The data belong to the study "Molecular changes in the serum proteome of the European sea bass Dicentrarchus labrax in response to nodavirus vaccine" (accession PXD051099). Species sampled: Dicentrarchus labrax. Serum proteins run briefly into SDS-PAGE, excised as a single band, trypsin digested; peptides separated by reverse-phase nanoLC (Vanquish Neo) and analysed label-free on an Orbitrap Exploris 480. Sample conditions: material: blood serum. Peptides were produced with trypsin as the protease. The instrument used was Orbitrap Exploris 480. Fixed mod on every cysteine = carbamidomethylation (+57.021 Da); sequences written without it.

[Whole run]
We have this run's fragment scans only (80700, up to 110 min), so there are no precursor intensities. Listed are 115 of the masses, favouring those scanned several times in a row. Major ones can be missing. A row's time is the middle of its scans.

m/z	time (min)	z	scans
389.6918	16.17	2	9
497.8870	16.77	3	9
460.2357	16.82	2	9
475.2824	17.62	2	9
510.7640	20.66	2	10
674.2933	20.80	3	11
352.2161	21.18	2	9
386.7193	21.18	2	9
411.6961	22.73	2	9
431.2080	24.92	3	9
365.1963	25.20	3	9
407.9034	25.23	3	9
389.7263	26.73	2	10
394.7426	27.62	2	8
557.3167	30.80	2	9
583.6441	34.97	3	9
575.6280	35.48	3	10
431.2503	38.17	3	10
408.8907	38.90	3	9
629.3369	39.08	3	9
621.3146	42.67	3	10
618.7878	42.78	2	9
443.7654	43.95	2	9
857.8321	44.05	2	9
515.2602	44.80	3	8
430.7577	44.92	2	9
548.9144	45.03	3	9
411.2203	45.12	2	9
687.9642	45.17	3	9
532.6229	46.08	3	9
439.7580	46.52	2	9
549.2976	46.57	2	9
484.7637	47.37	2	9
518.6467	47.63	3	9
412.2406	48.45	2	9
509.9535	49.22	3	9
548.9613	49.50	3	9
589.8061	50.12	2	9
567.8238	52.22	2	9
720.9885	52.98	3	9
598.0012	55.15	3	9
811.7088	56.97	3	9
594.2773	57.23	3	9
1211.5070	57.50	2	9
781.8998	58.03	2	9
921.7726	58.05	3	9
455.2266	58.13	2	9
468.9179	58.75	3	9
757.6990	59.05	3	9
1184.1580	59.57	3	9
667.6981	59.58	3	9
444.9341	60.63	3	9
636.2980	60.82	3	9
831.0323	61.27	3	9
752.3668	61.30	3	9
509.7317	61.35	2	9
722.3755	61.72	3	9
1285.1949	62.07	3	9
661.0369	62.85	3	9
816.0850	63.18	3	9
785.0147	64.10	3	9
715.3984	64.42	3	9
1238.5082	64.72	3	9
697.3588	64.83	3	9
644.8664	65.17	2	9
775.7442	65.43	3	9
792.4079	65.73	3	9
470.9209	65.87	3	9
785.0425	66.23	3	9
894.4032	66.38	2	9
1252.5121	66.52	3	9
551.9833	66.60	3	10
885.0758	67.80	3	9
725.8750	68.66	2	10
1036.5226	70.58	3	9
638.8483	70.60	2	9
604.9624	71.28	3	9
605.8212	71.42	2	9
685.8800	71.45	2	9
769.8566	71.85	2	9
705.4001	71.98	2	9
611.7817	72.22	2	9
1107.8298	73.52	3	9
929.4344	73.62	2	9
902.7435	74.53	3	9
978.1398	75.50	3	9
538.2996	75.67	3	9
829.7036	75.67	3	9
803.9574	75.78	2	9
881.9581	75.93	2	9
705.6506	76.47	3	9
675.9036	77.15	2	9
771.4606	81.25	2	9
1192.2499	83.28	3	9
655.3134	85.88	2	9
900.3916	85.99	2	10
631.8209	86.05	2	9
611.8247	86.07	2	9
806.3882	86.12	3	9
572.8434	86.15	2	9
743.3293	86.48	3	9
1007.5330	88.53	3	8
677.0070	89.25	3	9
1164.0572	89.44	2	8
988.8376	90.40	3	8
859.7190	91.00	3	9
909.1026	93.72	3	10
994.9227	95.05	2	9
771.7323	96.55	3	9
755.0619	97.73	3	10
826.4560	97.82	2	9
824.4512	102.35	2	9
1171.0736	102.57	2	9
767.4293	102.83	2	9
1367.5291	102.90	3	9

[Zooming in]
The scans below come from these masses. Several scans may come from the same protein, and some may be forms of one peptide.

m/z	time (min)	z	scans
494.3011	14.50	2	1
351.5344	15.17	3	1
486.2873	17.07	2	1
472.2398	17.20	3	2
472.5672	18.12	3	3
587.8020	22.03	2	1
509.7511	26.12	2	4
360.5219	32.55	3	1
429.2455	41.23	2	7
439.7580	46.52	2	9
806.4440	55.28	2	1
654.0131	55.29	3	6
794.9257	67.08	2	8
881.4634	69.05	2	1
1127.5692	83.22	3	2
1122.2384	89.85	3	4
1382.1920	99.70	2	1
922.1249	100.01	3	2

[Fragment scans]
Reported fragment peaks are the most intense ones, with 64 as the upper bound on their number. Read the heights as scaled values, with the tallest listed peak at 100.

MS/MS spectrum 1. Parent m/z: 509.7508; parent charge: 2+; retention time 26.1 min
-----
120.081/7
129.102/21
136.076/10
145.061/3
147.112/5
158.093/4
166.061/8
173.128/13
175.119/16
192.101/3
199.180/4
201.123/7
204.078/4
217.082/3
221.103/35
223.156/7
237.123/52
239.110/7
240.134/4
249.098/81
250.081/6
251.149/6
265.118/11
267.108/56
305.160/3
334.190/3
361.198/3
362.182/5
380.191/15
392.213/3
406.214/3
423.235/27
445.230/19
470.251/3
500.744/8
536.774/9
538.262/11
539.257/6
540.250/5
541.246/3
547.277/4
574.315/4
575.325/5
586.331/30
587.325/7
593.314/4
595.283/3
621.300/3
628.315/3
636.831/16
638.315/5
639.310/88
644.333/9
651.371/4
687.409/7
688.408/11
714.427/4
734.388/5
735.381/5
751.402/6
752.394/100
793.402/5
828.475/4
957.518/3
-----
Ion assignments:
120.081 → imm(F)
158.093 → y1-NH3
175.119 → y1
217.082 → internal-TD
223.156 → internal-HI-CO
249.098 → b2-H2O
251.149 → internal-HI
267.108 → b2
305.160 → y2-NH3
362.182 → b3-H2O
380.191 → b3
423.235 → y3
445.230 → y7++
500.744 → parent-H2O++
538.262 → y4
621.300 → y5-H2O
639.310 → y5
734.388 → y6-H2O
752.394 → y6
Best candidate: EHITDTFR
Est. probability: 99%
Runners-up: none in contention
From: Complement C3 (LOC127354389, A0A8C4HN87)

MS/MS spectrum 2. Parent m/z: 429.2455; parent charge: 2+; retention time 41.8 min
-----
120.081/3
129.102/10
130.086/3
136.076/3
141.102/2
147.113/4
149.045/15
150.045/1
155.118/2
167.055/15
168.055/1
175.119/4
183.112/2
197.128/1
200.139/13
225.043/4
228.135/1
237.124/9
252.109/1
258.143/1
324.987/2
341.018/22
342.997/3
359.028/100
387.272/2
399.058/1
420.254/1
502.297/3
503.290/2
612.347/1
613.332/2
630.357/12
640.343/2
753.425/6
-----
Ion assignments:
175.119 → y1
200.139 → a2
228.135 → b2
387.272 → y3
502.297 → y4
612.347 → y5-H2O
613.332 → y5-NH3
630.357 → y5
Best candidate: NIQDLVR
Est. probability: 70%
Runners-up: none in contention
From: Complement C3 (LOC127354389, A0A8C4HN87), if the peptide is right

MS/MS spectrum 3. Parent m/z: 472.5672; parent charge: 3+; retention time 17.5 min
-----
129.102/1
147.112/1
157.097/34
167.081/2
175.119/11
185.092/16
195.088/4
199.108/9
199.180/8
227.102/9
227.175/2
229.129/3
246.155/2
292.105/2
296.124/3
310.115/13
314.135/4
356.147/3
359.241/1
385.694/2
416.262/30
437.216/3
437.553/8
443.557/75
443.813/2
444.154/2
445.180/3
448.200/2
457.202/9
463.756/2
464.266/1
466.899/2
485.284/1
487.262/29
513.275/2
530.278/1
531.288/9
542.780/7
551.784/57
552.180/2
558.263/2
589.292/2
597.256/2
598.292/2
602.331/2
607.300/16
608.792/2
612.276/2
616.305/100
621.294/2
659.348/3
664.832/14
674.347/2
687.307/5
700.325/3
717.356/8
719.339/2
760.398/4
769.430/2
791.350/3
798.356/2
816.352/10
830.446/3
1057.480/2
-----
Ion assignments:
157.097 → a2
167.081 → b2-H2O
175.119 → y1
185.092 → b2
199.108 → internal-PE-CO
227.102 → internal-PE
229.129 → y2-NH3
246.155 → y2
296.124 → b3-H2O
314.135 → b3
356.147 → internal-PEE
359.241 → y3
416.262 → y4
443.557 → y13+++
487.262 → y10++
531.288 → y5
542.780 → y11-H2O++
551.784 → y11++
602.331 → y6
607.300 → y12-H2O++
616.305 → y12++
621.294 → b13++
659.348 → y7
664.832 → y13++
760.398 → y8
Best candidate: SPEEGRTGAN(deam)GIAR
Est. probability: 99%
Runners-up: none in contention
From: Complement C3 (LOC127354389, A0A8C4HN87)

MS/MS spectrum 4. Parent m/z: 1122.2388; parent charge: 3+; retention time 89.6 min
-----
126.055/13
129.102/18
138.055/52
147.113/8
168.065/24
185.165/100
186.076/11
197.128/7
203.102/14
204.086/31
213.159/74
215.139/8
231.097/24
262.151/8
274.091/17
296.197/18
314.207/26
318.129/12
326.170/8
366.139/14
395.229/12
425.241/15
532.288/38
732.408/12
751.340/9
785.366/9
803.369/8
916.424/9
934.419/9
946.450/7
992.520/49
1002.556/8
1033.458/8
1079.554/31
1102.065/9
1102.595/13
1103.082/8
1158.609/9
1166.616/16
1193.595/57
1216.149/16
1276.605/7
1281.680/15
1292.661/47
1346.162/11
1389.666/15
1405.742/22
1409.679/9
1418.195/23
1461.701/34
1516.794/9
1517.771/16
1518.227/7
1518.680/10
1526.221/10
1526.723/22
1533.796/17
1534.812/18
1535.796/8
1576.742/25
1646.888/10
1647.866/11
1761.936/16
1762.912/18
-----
Ion assignments:
129.102 → y1-H2O
147.113 → y1
185.165 → a2
197.128 → internal-LT-H2O
203.102 → internal-TE-CO
213.159 → b2
215.139 → internal-LT
231.097 → internal-TE
296.197 → b3-H2O
314.207 → b3
318.129 → internal-TES
395.229 → y3
425.241 → b4-H2O
532.288 → y4
732.408 → y6
785.366 → b8-H2O
803.369 → b8
934.419 → b9
992.520 → y8
1079.554 → y9
1166.616 → y20++
1193.595 → y10
1216.149 → y21++
1281.680 → y22++
1292.661 → y11
1405.742 → y12
1516.794 → y13-NH3
1533.796 → y13
1534.812 → y13 iso1
1646.888 → y14
1761.936 → y15
Best candidate: VLTESGSEMVEAELKDIQIVNSPYSIHFTK
Est. probability: 99%
Runners-up: none in contention
From: Complement C3 (LOC127354389, A0A8C4HN87)

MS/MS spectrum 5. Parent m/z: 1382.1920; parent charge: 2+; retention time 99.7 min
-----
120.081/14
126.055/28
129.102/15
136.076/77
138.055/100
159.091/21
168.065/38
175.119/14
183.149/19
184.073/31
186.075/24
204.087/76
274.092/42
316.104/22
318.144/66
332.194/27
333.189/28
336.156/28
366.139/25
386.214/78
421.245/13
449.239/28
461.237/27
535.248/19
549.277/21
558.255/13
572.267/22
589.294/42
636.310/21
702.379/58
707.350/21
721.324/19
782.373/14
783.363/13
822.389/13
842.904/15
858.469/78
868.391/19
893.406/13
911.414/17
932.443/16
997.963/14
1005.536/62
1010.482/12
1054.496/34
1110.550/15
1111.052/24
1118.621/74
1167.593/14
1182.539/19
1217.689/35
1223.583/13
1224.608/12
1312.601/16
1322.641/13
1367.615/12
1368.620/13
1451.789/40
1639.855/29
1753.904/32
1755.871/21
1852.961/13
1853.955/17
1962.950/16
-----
Ion assignments:
120.081 → imm(F)
129.102 → y1-H2O
136.076 → imm(Y)
318.144 → b3-H2O
332.194 → y3
336.156 → b3
421.245 → a4
449.239 → b4
461.237 → y4
572.267 → y5-NH3
589.294 → y5
702.379 → y6
782.373 → b7
858.469 → y8
893.406 → b8-H2O
911.414 → b8
1005.536 → y9
1010.482 → b9
1118.621 → y10
1217.689 → y11
1312.601 → b12
1451.789 → y13
1639.855 → y15
1753.904 → y16
1852.961 → y17
1853.955 → y17 iso1
1962.950 → b18
Best candidate: ATYLFGEEVNGMAYVLFGVIQEGQK
Est. probability: 99%
Runners-up: none in contention
From: Complement C3 (LOC127354389, A0A8C4HN87)

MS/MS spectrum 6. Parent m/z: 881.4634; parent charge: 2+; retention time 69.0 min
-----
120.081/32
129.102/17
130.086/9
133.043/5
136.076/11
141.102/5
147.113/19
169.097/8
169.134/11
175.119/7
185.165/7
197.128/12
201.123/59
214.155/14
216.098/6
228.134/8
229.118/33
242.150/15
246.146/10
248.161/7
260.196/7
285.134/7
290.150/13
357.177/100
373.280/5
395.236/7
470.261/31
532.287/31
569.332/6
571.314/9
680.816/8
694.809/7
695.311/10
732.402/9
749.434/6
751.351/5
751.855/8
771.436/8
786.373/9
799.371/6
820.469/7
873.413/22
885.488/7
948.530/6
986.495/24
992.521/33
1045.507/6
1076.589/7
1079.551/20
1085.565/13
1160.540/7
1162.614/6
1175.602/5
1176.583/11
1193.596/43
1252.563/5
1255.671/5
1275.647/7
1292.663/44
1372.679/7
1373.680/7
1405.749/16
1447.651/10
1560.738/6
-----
Against scan 4, the neutral mass is about 1602.78 Da lighter. Shared peaks include that scan's y1, y4, y6, y8, y9, y10, y11 and y12.
Ion assignments:
120.081 → imm(F)
129.102 → y1-H2O
130.086 → y1-NH3
136.076 → imm(Y)
147.113 → y1
201.123 → a2
214.155 → internal-IQ-CO
229.118 → b2
242.150 → internal-IQ
248.161 → y2
285.134 → internal-HF
357.177 → b3
470.261 → b4
532.287 → y4
569.332 → b5
732.402 → y6
992.521 → y8
1079.551 → y9
1193.596 → y10
1275.647 → y11-NH3
1292.663 → y11
1405.749 → y12
Best candidate: DIQIVNSPYSIHFTK
Est. probability: 99%
Runners-up: none in contention
From: Complement C3 (LOC127354389, A0A8C4HN87)
Likely interfering peptide: VRESVSLNCDETGLVLSSQNFYK/3 at m/z 882.43, with b7 771.436, y6 786.373, y7 873.413, y8 986.495, b9 1045.507, y9 1085.565, b10 1160.540, y11 1255.671, b13 1447.651, b14 1560.738

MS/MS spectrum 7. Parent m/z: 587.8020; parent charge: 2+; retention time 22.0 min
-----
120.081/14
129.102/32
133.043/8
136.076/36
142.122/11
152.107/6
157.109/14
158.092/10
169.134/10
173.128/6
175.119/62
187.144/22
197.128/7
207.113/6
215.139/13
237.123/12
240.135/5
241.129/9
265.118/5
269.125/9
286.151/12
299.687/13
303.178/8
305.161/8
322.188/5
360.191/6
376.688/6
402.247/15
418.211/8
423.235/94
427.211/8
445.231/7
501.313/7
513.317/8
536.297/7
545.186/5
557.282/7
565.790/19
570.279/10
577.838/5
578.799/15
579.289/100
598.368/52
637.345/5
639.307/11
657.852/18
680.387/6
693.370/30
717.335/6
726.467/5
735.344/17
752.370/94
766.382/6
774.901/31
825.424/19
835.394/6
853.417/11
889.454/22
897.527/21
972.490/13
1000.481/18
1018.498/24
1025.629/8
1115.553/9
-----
Compared with scan 1, the neutral mass is about 156.10 Da heavier. Shared peaks include scan 1's y1, y3, y5 and y7++. Shifted by that mass: scan 1's b3 to 536.297 (b4 here).
Ion assignments:
120.081 → imm(F)
157.109 → y1-H2O
158.092 → y1-NH3
175.119 → y1
187.144 → internal-IT-CO
197.128 → internal-IT-H2O
215.139 → internal-IT
269.125 → b2-NH3
286.151 → b2
305.161 → y2-NH3
322.188 → y2
376.688 → b6++
418.211 → b7-H2O++
423.235 → y3
427.211 → b7++
445.231 → y7++
536.297 → b4
578.799 → parent-H2O++
579.289 → parent-NH3++
637.345 → b5
639.307 → y5
735.344 → b6-NH3
752.370 → b6
825.424 → a7
853.417 → b7
889.454 → y7
972.490 → a8
1000.481 → b8
1018.498 → y8
Best candidate: REHITDTFR
Est. probability: 99%
Runners-up: none in contention
From: Complement C3 (LOC127354389, A0A8C4HN87)

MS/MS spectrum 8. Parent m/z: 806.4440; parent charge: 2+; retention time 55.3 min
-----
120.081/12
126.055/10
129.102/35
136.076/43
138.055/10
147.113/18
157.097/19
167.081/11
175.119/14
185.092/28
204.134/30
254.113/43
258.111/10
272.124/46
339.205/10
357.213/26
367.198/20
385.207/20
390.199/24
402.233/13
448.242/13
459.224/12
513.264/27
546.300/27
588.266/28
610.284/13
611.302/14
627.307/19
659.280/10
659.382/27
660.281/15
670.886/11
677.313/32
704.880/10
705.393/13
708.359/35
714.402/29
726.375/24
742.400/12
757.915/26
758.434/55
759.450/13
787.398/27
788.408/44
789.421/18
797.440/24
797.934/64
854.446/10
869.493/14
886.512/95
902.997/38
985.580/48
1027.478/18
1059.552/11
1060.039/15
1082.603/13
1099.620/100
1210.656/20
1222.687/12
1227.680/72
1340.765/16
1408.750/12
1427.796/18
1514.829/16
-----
Ion assignments:
129.102 → y1-H2O
147.113 → y1
157.097 → a2
167.081 → b2-H2O
185.092 → b2
204.134 → y2
254.113 → b3-H2O
272.124 → b3
357.213 → a4
367.198 → b4-H2O
385.207 → b4
390.199 → y4
513.264 → b5
546.300 → y5
610.284 → b6-NH3
627.307 → b6
659.382 → y6
670.886 → y12++
704.880 → b13++
705.393 → y13-H2O++
708.359 → b7-H2O
714.402 → y13++
726.375 → b7
757.915 → y14++
797.440 → parent-H2O++
797.934 → parent-NH3++
854.446 → b8
869.493 → y8-NH3
886.512 → y8
985.580 → y9
1082.603 → y10-NH3
1099.620 → y10
1210.656 → y11-NH3
1222.687 → b11
1227.680 → y11
1340.765 → y12
1408.750 → b13
1427.796 → y13
1514.829 → y14
Best candidate: PSSLQNVQVLRGEGK
Est. probability: 99%
Runners-up: none in contention
From: Complement C3 (LOC127354389, A0A8C4HN87)

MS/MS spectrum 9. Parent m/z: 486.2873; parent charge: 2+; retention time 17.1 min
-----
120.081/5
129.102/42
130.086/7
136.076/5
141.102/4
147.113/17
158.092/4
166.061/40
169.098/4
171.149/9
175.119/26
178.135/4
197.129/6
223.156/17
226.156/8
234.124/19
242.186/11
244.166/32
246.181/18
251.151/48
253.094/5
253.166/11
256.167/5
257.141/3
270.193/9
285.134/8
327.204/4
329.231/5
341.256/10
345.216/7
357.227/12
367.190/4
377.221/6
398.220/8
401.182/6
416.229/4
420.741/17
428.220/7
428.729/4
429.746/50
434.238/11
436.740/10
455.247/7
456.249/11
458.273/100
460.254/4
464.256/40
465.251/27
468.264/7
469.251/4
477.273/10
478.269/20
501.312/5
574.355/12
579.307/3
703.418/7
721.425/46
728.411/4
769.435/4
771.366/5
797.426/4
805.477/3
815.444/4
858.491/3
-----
Ion assignments:
120.081 → imm(F)
129.102 → y1-H2O
130.086 → y1-NH3
147.113 → y1
223.156 → a2
226.156 → y2-H2O
244.166 → y2
251.151 → b2
327.204 → y3-H2O
345.216 → y3
377.221 → internal-FTK
398.220 → b3
420.741 → y7-H2O++
429.746 → y7++
478.269 → internal-FTKT
574.355 → y5
703.418 → y6-H2O
721.425 → y6
728.411 → b6
858.491 → y7
Best candidate: IHFTKTPK
Est. probability: 99%
Runners-up: none in contention
From: Complement C3 (LOC127354389, A0A8C4HN87)

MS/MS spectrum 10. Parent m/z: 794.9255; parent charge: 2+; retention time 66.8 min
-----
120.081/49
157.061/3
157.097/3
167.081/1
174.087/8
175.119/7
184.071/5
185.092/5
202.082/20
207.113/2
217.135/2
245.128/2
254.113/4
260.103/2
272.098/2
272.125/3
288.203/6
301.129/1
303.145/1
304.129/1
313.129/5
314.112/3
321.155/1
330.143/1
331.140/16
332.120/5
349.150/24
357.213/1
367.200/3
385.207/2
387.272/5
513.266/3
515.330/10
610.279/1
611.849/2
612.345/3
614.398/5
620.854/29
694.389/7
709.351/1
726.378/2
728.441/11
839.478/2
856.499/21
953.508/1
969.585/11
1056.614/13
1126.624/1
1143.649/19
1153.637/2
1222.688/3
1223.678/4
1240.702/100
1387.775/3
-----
Ion assignments:
120.081 → imm(F)
157.097 → internal-PS-CO
167.081 → internal-PS-H2O
174.087 → a2
175.119 → y1
184.071 → b2-H2O
185.092 → internal-PS
202.082 → b2
217.135 → internal-FP-CO
245.128 → internal-FP
254.113 → internal-PSS-H2O
272.125 → internal-PSS
288.203 → y2
321.155 → a3
331.140 → b3-H2O
332.120 → b3-NH3
349.150 → b3
385.207 → internal-PSSL
387.272 → y3
513.266 → internal-PSSLQ
515.330 → y4
611.849 → y11-H2O++
612.345 → y11-NH3++
614.398 → y5
620.854 → y11++
694.389 → y12++
728.441 → y6
839.478 → y7-NH3
856.499 → y7
969.585 → y8
1056.614 → y9
1126.624 → y10-NH3
1143.649 → y10
1222.688 → y11-H2O
1223.678 → y11-NH3
1240.702 → y11
1387.775 → y12
Best candidate: NSFPSSLQNVQVLR
Est. probability: 99%
Runners-up: none in contention
From: Complement C3 (LOC127354389, A0A8C4HN87)

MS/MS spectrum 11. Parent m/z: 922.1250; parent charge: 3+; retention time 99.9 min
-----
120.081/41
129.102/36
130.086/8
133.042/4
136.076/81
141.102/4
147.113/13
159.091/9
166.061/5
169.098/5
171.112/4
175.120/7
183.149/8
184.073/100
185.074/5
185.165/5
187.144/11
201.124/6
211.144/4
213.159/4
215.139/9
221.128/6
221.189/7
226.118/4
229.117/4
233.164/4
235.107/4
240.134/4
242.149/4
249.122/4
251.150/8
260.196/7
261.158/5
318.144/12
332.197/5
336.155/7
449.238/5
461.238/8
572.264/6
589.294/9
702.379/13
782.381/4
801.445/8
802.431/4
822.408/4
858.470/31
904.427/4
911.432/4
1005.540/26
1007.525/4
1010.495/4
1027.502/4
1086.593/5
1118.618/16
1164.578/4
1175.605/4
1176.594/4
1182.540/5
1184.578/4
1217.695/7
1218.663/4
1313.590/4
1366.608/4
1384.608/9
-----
Against scan 5, this peptide measures about 0.98 Da heavier. The peaks in common include scan 5's y3, y4, y5, y6, y8, y9, y10 and y11. Moved by the same mass: that scan's b12 to 1313.590.
Ion assignments:
120.081 → imm(F)
129.102 → y1-H2O
130.086 → y1-NH3
136.076 → imm(Y)
147.113 → y1
185.165 → internal-VL-CO
201.124 → internal-EV-CO
213.159 → internal-VL
229.117 → internal-EV
233.164 → internal-LF-CO
235.107 → internal-AY
242.149 → internal-IQ
261.158 → internal-LF
318.144 → b3-H2O
332.197 → y3
336.155 → b3
449.238 → b4
461.238 → y4
572.264 → y5-NH3
589.294 → y5
702.379 → y6
782.381 → b7
801.445 → y7
858.470 → y8
911.432 → b8
1005.540 → y9
1010.495 → b9
1118.618 → y10
1182.540 → b11
1217.695 → y11
1313.590 → b12
1366.608 → b13-H2O
1384.608 → b13
Best candidate: ATYLFGEEVN(deam)GMAYVLFGVIQEGQK
Est. probability: 95%
Runners-up: none in contention
From: Complement C3 (LOC127354389, A0A8C4HN87)

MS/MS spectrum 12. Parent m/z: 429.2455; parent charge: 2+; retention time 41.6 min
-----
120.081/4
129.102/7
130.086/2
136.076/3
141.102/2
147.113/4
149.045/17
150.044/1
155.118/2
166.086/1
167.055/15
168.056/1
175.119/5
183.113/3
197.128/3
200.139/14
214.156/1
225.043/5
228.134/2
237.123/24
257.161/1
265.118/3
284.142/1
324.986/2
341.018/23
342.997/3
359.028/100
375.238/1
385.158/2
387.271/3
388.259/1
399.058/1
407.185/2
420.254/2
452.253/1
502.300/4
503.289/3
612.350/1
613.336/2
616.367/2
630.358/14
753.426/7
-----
Ion assignments:
175.119 → y1
200.139 → a2
228.134 → b2
257.161 → y2-NH3
387.271 → y3
502.300 → y4
612.350 → y5-H2O
613.336 → y5-NH3
630.358 → y5
Best candidate: NIQDLVR
Est. probability: 70%
Runners-up: none in contention
From: Complement C3 (LOC127354389, A0A8C4HN87), if the peptide is right

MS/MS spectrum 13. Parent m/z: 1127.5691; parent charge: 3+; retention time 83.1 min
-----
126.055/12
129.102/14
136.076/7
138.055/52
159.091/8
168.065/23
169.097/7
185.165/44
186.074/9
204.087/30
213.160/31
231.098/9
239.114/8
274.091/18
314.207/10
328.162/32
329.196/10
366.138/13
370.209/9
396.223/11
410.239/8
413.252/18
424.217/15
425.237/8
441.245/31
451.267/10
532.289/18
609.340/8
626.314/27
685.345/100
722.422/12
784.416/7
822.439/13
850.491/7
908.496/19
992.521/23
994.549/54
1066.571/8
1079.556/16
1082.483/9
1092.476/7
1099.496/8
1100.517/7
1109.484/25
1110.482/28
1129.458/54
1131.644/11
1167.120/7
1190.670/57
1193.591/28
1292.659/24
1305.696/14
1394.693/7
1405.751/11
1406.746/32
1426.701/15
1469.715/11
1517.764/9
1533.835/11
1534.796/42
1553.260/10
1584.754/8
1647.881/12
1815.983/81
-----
Relative to scan 4, the neutral mass is about 15.99 Da heavier. Shared peaks include scan 4's b2, b3, y4, y8, y9, y10, y11 and y12.
Ion assignments:
129.102 → y1-H2O
136.076 → imm(Y)
185.165 → a2
213.160 → b2
314.207 → b3
425.237 → b4-H2O
532.289 → y4
992.521 → y8
1066.571 → y18++
1079.556 → y9
1193.591 → y10
1292.659 → y11
1405.751 → y12
1469.715 → y26++
1584.754 → y28++
Best candidate: VLTESGSEM(ox)VEAELKDIQIVNSPYSIHFTK
Est. probability: 90%
Runners-up: none in contention
From: Complement C3 (LOC127354389, A0A8C4HN87)

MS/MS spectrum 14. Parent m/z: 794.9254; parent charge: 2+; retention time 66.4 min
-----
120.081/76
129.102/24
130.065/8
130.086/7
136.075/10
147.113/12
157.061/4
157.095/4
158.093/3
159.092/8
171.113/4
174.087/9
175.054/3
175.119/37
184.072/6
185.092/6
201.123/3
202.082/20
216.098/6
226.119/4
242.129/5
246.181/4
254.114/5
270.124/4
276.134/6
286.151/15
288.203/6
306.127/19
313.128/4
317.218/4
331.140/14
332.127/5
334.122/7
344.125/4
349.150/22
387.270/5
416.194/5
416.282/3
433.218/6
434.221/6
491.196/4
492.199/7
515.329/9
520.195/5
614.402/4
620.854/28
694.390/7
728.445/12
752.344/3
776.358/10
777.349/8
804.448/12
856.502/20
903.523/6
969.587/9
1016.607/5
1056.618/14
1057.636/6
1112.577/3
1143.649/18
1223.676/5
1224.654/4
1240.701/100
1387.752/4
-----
The same precursor as scan 10 and at about the same time. Shared peaks include scan 10's y7, y8, y9, y10, y11, y11++, y12 and y12++.
Ion assignments:
120.081 → imm(F)
157.095 → internal-PS-CO
158.093 → y1-NH3
174.087 → a2
175.119 → y1
184.072 → b2-H2O
185.092 → internal-PS
201.123 → internal-SL
202.082 → b2
288.203 → y2
331.140 → b3-H2O
332.127 → b3-NH3
349.150 → b3
387.270 → y3
515.329 → y4
614.402 → y5
620.854 → y11++
694.390 → y12++
728.445 → y6
856.502 → y7
969.587 → y8
1056.618 → y9
1143.649 → y10
1223.676 → y11-NH3
1240.701 → y11
1387.752 → y12
Best candidate: NSFPSSLQNVQVLR
Est. probability: 99%
Runners-up: none in contention
From: Complement C3 (LOC127354389, A0A8C4HN87)

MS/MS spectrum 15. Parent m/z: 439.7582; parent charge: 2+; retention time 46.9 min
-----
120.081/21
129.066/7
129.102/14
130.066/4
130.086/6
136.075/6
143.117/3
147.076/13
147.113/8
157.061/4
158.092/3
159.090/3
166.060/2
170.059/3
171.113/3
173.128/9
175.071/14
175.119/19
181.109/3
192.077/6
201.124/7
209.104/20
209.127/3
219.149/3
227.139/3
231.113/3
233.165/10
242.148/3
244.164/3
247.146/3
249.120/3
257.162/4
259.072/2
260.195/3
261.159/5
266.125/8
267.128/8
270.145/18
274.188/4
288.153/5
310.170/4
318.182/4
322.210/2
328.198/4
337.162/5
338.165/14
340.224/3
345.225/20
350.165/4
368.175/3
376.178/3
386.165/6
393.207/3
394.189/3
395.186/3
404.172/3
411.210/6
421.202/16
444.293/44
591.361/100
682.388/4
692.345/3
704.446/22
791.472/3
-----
Ion assignments:
120.081 → imm(F)
143.117 → internal-VA-CO
147.076 → a2
157.061 → b2-H2O
158.092 → y1-NH3
171.113 → internal-VA
173.128 → internal-SI-CO
175.071 → b2
175.119 → y1
201.124 → internal-SI
219.149 → internal-FV-CO
233.165 → internal-IF-CO
247.146 → internal-FV
257.162 → y2-NH3
261.159 → internal-IF
270.145 → b3-H2O
274.188 → y2
288.153 → b3
318.182 → internal-FVA
328.198 → y3-NH3
345.225 → y3
444.293 → y4
591.361 → y5
704.446 → y6
791.472 → y7
Best candidate: SSIFVAVR
Est. probability: 99%
Runners-up: none in contention
From: Complement C3 (LOC127354389, A0A8C4HN87)

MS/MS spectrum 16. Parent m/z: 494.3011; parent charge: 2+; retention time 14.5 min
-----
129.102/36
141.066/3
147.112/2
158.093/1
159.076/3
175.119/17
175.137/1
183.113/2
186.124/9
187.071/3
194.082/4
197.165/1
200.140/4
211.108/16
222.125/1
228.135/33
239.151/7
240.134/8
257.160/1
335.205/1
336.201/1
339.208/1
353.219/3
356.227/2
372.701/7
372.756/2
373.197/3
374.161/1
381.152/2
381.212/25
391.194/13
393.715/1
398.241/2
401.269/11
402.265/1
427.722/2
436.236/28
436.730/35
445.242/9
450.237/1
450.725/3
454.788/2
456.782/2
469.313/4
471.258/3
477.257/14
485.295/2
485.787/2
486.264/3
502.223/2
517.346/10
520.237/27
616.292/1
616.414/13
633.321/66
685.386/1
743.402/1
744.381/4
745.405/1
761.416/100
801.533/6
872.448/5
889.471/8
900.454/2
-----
Ion assignments:
158.093 → y1-NH3
159.076 → a2
175.119 → y1
187.071 → b2
372.756 → y6++
398.241 → b8-H2O++
401.269 → y7++
456.782 → y8-H2O++
471.258 → b5
485.295 → parent-H2O++
485.787 → parent-NH3++
517.346 → y4
616.414 → y5
685.386 → b7
801.533 → y7
Best candidate: GEGKVTLKR
Est. probability: 90%
Runners-up: none in contention
From: Complement C3 (LOC127354389, A0A8C4HN87)
Likely interfering peptide: VQKLESER/2 at m/z 494.77, with b2 228.135, b3 356.227, y3 391.194, b4 469.313, y4 520.237, y5 633.321, y6 761.416, y7 889.471

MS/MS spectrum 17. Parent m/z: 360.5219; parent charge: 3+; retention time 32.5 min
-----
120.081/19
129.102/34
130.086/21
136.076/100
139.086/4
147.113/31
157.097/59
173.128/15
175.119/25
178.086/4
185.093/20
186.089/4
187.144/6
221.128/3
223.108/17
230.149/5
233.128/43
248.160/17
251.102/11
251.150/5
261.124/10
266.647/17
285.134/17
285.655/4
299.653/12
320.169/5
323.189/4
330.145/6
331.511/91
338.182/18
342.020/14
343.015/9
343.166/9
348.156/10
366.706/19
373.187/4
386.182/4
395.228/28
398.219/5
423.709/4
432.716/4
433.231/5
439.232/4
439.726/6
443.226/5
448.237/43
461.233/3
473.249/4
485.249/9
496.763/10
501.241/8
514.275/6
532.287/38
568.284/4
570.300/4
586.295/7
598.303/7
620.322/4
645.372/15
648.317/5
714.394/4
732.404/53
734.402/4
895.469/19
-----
Relative to scan 6, the neutral mass is about 682.37 Da lighter. Shared peaks include that scan's y1, y2, y4 and y6.
Ion assignments:
120.081 → imm(F)
129.102 → y1-H2O
130.086 → y1-NH3
136.076 → imm(Y)
147.113 → y1
157.097 → a2
185.093 → b2
223.108 → internal-YS-CO
230.149 → y2-H2O
233.128 → internal-PY-CO
248.160 → y2
251.102 → internal-YS
251.150 → internal-IH
261.124 → internal-PY
266.647 → y4++
285.134 → internal-HF
320.169 → internal-SIH-H2O
323.189 → y5++
330.145 → b3-H2O
331.511 → y8+++
338.182 → internal-SIH
343.166 → b6++
348.156 → b3
366.706 → y6++
386.182 → internal-HFT
395.228 → y3
398.219 → internal-IHF
439.232 → y7-H2O++
439.726 → y7-NH3++
448.237 → y7++
485.249 → internal-SIHF
496.763 → y8++
514.275 → y4-H2O
532.287 → y4
645.372 → y5
714.394 → y6-H2O
732.404 → y6
895.469 → y7
Best candidate: SPYSIHFTK
Est. probability: 99%
Runners-up: none in contention
From: Complement C3 (LOC127354389, A0A8C4HN87)

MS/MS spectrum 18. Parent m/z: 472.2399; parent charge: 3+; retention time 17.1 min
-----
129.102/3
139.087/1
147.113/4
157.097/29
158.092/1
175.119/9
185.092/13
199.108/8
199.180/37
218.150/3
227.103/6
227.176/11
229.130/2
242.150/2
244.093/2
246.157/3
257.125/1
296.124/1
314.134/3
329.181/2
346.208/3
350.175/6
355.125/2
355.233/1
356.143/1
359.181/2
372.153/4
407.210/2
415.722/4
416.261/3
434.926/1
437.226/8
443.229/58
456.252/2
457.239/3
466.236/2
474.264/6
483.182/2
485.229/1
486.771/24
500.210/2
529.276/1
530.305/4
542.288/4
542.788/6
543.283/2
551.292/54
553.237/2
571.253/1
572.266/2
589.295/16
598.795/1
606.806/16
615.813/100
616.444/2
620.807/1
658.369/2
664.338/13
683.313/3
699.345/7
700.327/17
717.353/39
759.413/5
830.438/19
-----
Compared with scan 3, this peptide measures about 0.98 Da lighter. Shared peaks include scan 3's b2, b3, y1, y2 and y4. Shifted by that mass, divided by the ion's charge: scan 3's b13++ to 620.807, y5 to 530.305, y7 to 658.369, y8 to 759.413, y10++ to 486.771.
Ion assignments:
157.097 → a2
158.092 → y1-NH3
175.119 → y1
185.092 → b2
199.108 → internal-PE-CO
227.103 → internal-PE
229.130 → y2-NH3
242.150 → internal-GIA
246.157 → y2
296.124 → b3-H2O
314.134 → b3
356.143 → internal-PEE
416.261 → y4
443.229 → y13+++
466.236 → parent-H2O+++
486.771 → y10++
530.305 → y5
542.288 → y11-H2O++
542.788 → y11-H2O++ iso1
551.292 → y11++
606.806 → y12-H2O++
615.813 → y12++
620.807 → b13++
658.369 → y7
664.338 → y13++
759.413 → y8
Best candidate: SPEEGRTGANGIAR
Est. probability: 99%
Runners-up: none in contention
From: Complement C3 (LOC127354389, A0A8C4HN87)
Likely interfering peptide: ILQDQQAK/2 at m/z 472.26, with y1 147.113, y2 218.150, b2 227.176, y3 346.208, b3 355.233, y4 474.264, y5 589.295, y6 717.353, y7 830.438

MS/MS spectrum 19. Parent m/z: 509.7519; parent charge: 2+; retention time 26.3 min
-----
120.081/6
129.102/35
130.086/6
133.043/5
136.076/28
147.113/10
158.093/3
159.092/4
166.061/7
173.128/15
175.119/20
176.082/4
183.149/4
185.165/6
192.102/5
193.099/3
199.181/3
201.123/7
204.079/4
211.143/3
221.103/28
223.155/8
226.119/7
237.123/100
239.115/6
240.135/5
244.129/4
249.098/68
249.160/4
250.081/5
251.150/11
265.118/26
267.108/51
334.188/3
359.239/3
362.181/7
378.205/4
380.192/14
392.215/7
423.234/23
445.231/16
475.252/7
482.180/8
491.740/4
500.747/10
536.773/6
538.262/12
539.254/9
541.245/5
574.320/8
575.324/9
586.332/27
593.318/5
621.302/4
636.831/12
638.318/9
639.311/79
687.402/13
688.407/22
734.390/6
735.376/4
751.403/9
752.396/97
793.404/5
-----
Same precursor as scan 1 and at about the same time. Shared peaks include that scan's b2, b3, y1, y3, y4, y5, y6 and y7++.
Ion assignments:
120.081 → imm(F)
158.093 → y1-NH3
175.119 → y1
223.155 → internal-HI-CO
239.115 → a2
249.098 → b2-H2O
251.150 → internal-HI
267.108 → b2
362.181 → b3-H2O
380.192 → b3
423.234 → y3
445.231 → y7++
500.747 → parent-H2O++
538.262 → y4
621.302 → y5-H2O
639.311 → y5
752.396 → y6
Best candidate: EHITDTFR
Est. probability: 99%
Runners-up: none in contention
From: Complement C3 (LOC127354389, A0A8C4HN87)
Likely interfering peptide: TYLVM(ox)GTSK/2 at m/z 508.26, with y1 147.113, b2 265.118, b3 378.205, y4 392.215, y6 638.318, y7 751.403

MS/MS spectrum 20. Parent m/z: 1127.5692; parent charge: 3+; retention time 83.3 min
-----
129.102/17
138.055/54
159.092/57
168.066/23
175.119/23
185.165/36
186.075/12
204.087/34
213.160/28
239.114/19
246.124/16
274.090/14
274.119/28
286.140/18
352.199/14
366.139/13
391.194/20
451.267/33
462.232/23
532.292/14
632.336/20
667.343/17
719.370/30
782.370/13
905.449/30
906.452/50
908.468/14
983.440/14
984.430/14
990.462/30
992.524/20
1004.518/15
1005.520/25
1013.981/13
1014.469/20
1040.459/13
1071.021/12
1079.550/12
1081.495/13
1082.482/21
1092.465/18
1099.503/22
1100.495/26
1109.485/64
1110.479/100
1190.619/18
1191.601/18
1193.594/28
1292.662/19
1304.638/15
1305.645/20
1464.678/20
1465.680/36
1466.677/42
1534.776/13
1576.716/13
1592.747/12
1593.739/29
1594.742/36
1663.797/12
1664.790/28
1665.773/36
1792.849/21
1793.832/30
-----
The same precursor as scan 13 and at about the same time. The peaks in common include scan 13's b2, y4, y8, y9, y10 and y11.
Ion assignments:
129.102 → y1-H2O
185.165 → a2
213.160 → b2
532.292 → y4
992.524 → y8
1079.550 → y9
1193.594 → y10
1292.662 → y11
Best candidate: VLTESGSEM(ox)VEAELKDIQIVNSPYSIHFTK
Est. probability: 60%
Runners-up: none in contention
From: Complement C3 (LOC127354389, A0A8C4HN87), if the peptide is right

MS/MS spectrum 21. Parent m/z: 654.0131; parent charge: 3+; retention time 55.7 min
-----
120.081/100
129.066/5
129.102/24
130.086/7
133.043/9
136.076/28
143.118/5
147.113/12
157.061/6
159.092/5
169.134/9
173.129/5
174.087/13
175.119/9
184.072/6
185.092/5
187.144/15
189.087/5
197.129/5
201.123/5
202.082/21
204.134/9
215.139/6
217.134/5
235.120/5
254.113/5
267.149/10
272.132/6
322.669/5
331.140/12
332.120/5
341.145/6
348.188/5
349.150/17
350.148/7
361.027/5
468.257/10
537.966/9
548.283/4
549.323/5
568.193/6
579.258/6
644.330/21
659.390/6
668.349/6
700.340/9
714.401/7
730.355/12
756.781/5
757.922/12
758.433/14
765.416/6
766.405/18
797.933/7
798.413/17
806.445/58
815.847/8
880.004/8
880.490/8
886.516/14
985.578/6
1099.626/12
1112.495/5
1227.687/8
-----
Against scan 8, this peptide measures about 348.14 Da heavier. Recurring here: that scan's y2, y6, y8, y9, y10, y11, y13++ and y14++.
Ion assignments:
120.081 → imm(F)
129.102 → y1-H2O
130.086 → y1-NH3
147.113 → y1
173.129 → internal-SL-CO
174.087 → a2
184.072 → b2-H2O
185.092 → internal-PS
201.123 → internal-SL
202.082 → b2
204.134 → y2
331.140 → b3-H2O
332.120 → b3-NH3
349.150 → b3
537.966 → y15+++
659.390 → y6
714.401 → y13++
757.922 → y14++
797.933 → y15-NH3++
806.445 → y15++
886.516 → y8
985.578 → y9
1099.626 → y10
1227.687 → y11
Best candidate: NSFPSSLQNVQVLRGEGK
Est. probability: 99%
Runners-up: none in contention
From: Complement C3 (LOC127354389, A0A8C4HN87)

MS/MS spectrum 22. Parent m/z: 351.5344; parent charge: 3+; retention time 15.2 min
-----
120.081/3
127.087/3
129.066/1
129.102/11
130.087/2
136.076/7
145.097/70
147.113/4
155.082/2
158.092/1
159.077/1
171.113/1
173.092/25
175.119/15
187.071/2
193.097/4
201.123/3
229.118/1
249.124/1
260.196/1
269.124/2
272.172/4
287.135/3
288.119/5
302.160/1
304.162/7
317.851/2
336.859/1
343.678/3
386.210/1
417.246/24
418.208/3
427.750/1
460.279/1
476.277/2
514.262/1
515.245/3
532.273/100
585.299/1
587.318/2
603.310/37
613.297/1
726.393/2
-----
Ion assignments:
136.076 → imm(Y)
158.092 → y1-NH3
171.113 → a2
175.119 → y1
272.172 → y2
317.851 → y7+++
427.750 → y6++
476.277 → y7++
726.393 → y5
Best candidate: TPKYYKPR
Est. probability: 90%
Runners-up: none in contention
From: Complement C3 (LOC127354389, A0A8C4HN87)

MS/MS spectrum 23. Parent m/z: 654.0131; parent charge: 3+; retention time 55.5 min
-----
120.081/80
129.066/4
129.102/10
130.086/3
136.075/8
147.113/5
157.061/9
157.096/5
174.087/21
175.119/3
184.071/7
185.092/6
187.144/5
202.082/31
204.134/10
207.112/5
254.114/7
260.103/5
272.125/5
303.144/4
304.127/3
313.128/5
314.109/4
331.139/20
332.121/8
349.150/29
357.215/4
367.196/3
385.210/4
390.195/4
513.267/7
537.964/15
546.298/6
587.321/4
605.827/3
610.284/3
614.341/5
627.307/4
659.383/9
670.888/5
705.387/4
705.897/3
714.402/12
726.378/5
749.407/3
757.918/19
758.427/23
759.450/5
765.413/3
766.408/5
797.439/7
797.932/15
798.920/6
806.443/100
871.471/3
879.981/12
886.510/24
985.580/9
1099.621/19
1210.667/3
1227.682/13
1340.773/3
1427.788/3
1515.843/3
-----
Same precursor as scan 21 and at about the same time. The peaks in common include scan 21's y8, y9, y10, y11, y13++, y14++, y15++ and y15+++.
Ion assignments:
120.081 → imm(F)
129.102 → y1-H2O
130.086 → y1-NH3
147.113 → y1
157.096 → internal-PS-CO
174.087 → a2
184.071 → b2-H2O
185.092 → internal-PS
202.082 → b2
204.134 → y2
254.114 → internal-PSS-H2O
272.125 → internal-PSS
331.139 → b3-H2O
332.121 → b3-NH3
349.150 → b3
385.210 → internal-PSSL
390.195 → y4
513.267 → internal-PSSLQ
537.964 → y15+++
546.298 → y5
605.827 → y11-NH3++
614.341 → y11++
627.307 → internal-PSSLQN
659.383 → y6
670.888 → y12++
714.402 → y13++
749.407 → y14-NH3++
757.918 → y14++
797.439 → y15-H2O++
797.932 → y15-NH3++
806.443 → y15++
871.471 → y16-NH3++
879.981 → y16++
886.510 → y8
985.580 → y9
1099.621 → y10
1227.682 → y11
1340.773 → y12
1427.788 → y13
Best candidate: NSFPSSLQNVQVLRGEGK
Est. probability: 99%
Runners-up: none in contention
From: Complement C3 (LOC127354389, A0A8C4HN87)

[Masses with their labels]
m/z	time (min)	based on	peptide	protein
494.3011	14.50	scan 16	GEGKVTLKR	Complement C3 (A0A8C4HN87)
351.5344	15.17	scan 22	TPKYYKPR	Complement C3 (A0A8C4HN87)
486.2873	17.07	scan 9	IHFTKTPK	Complement C3 (A0A8C4HN87)
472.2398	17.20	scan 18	SPEEGRTGANGIAR	Complement C3 (A0A8C4HN87)
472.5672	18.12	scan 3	SPEEGRTGAN(deam)GIAR	Complement C3 (A0A8C4HN87)
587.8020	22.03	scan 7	REHITDTFR	Complement C3 (A0A8C4HN87)
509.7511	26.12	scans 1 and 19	EHITDTFR	Complement C3 (A0A8C4HN87)
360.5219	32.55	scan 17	SPYSIHFTK	Complement C3 (A0A8C4HN87)
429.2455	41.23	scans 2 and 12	NIQDLVR (uncertain)	Complement C3 (A0A8C4HN87), if the peptide is right
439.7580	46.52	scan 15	SSIFVAVR	Complement C3 (A0A8C4HN87)
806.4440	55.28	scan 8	PSSLQNVQVLRGEGK	Complement C3 (A0A8C4HN87)
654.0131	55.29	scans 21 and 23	NSFPSSLQNVQVLRGEGK	Complement C3 (A0A8C4HN87)
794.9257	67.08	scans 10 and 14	NSFPSSLQNVQVLR	Complement C3 (A0A8C4HN87)
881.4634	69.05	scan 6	DIQIVNSPYSIHFTK	Complement C3 (A0A8C4HN87)
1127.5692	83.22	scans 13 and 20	VLTESGSEM(ox)VEAELKDIQIVNSPYSIHFTK	Complement C3 (A0A8C4HN87)
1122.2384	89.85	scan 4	VLTESGSEMVEAELKDIQIVNSPYSIHFTK	Complement C3 (A0A8C4HN87)
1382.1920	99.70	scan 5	ATYLFGEEVNGMAYVLFGVIQEGQK	Complement C3 (A0A8C4HN87)
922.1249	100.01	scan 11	ATYLFGEEVN(deam)GMAYVLFGVIQEGQK	Complement C3 (A0A8C4HN87)

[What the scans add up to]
- Scans 1, 3, 4, 5, 6, 7, 8, 9, 10, 11, 13, 14, 15, 16, 17, 18, 19, 21, 22 and 23: 14 peptides of Complement C3 (LOC127354389, A0A8C4HN87). These scans cover residues 260-315, 323-368 and 395-408 of its 1641 residues. Scans 2, 12 and 20 may belong here too.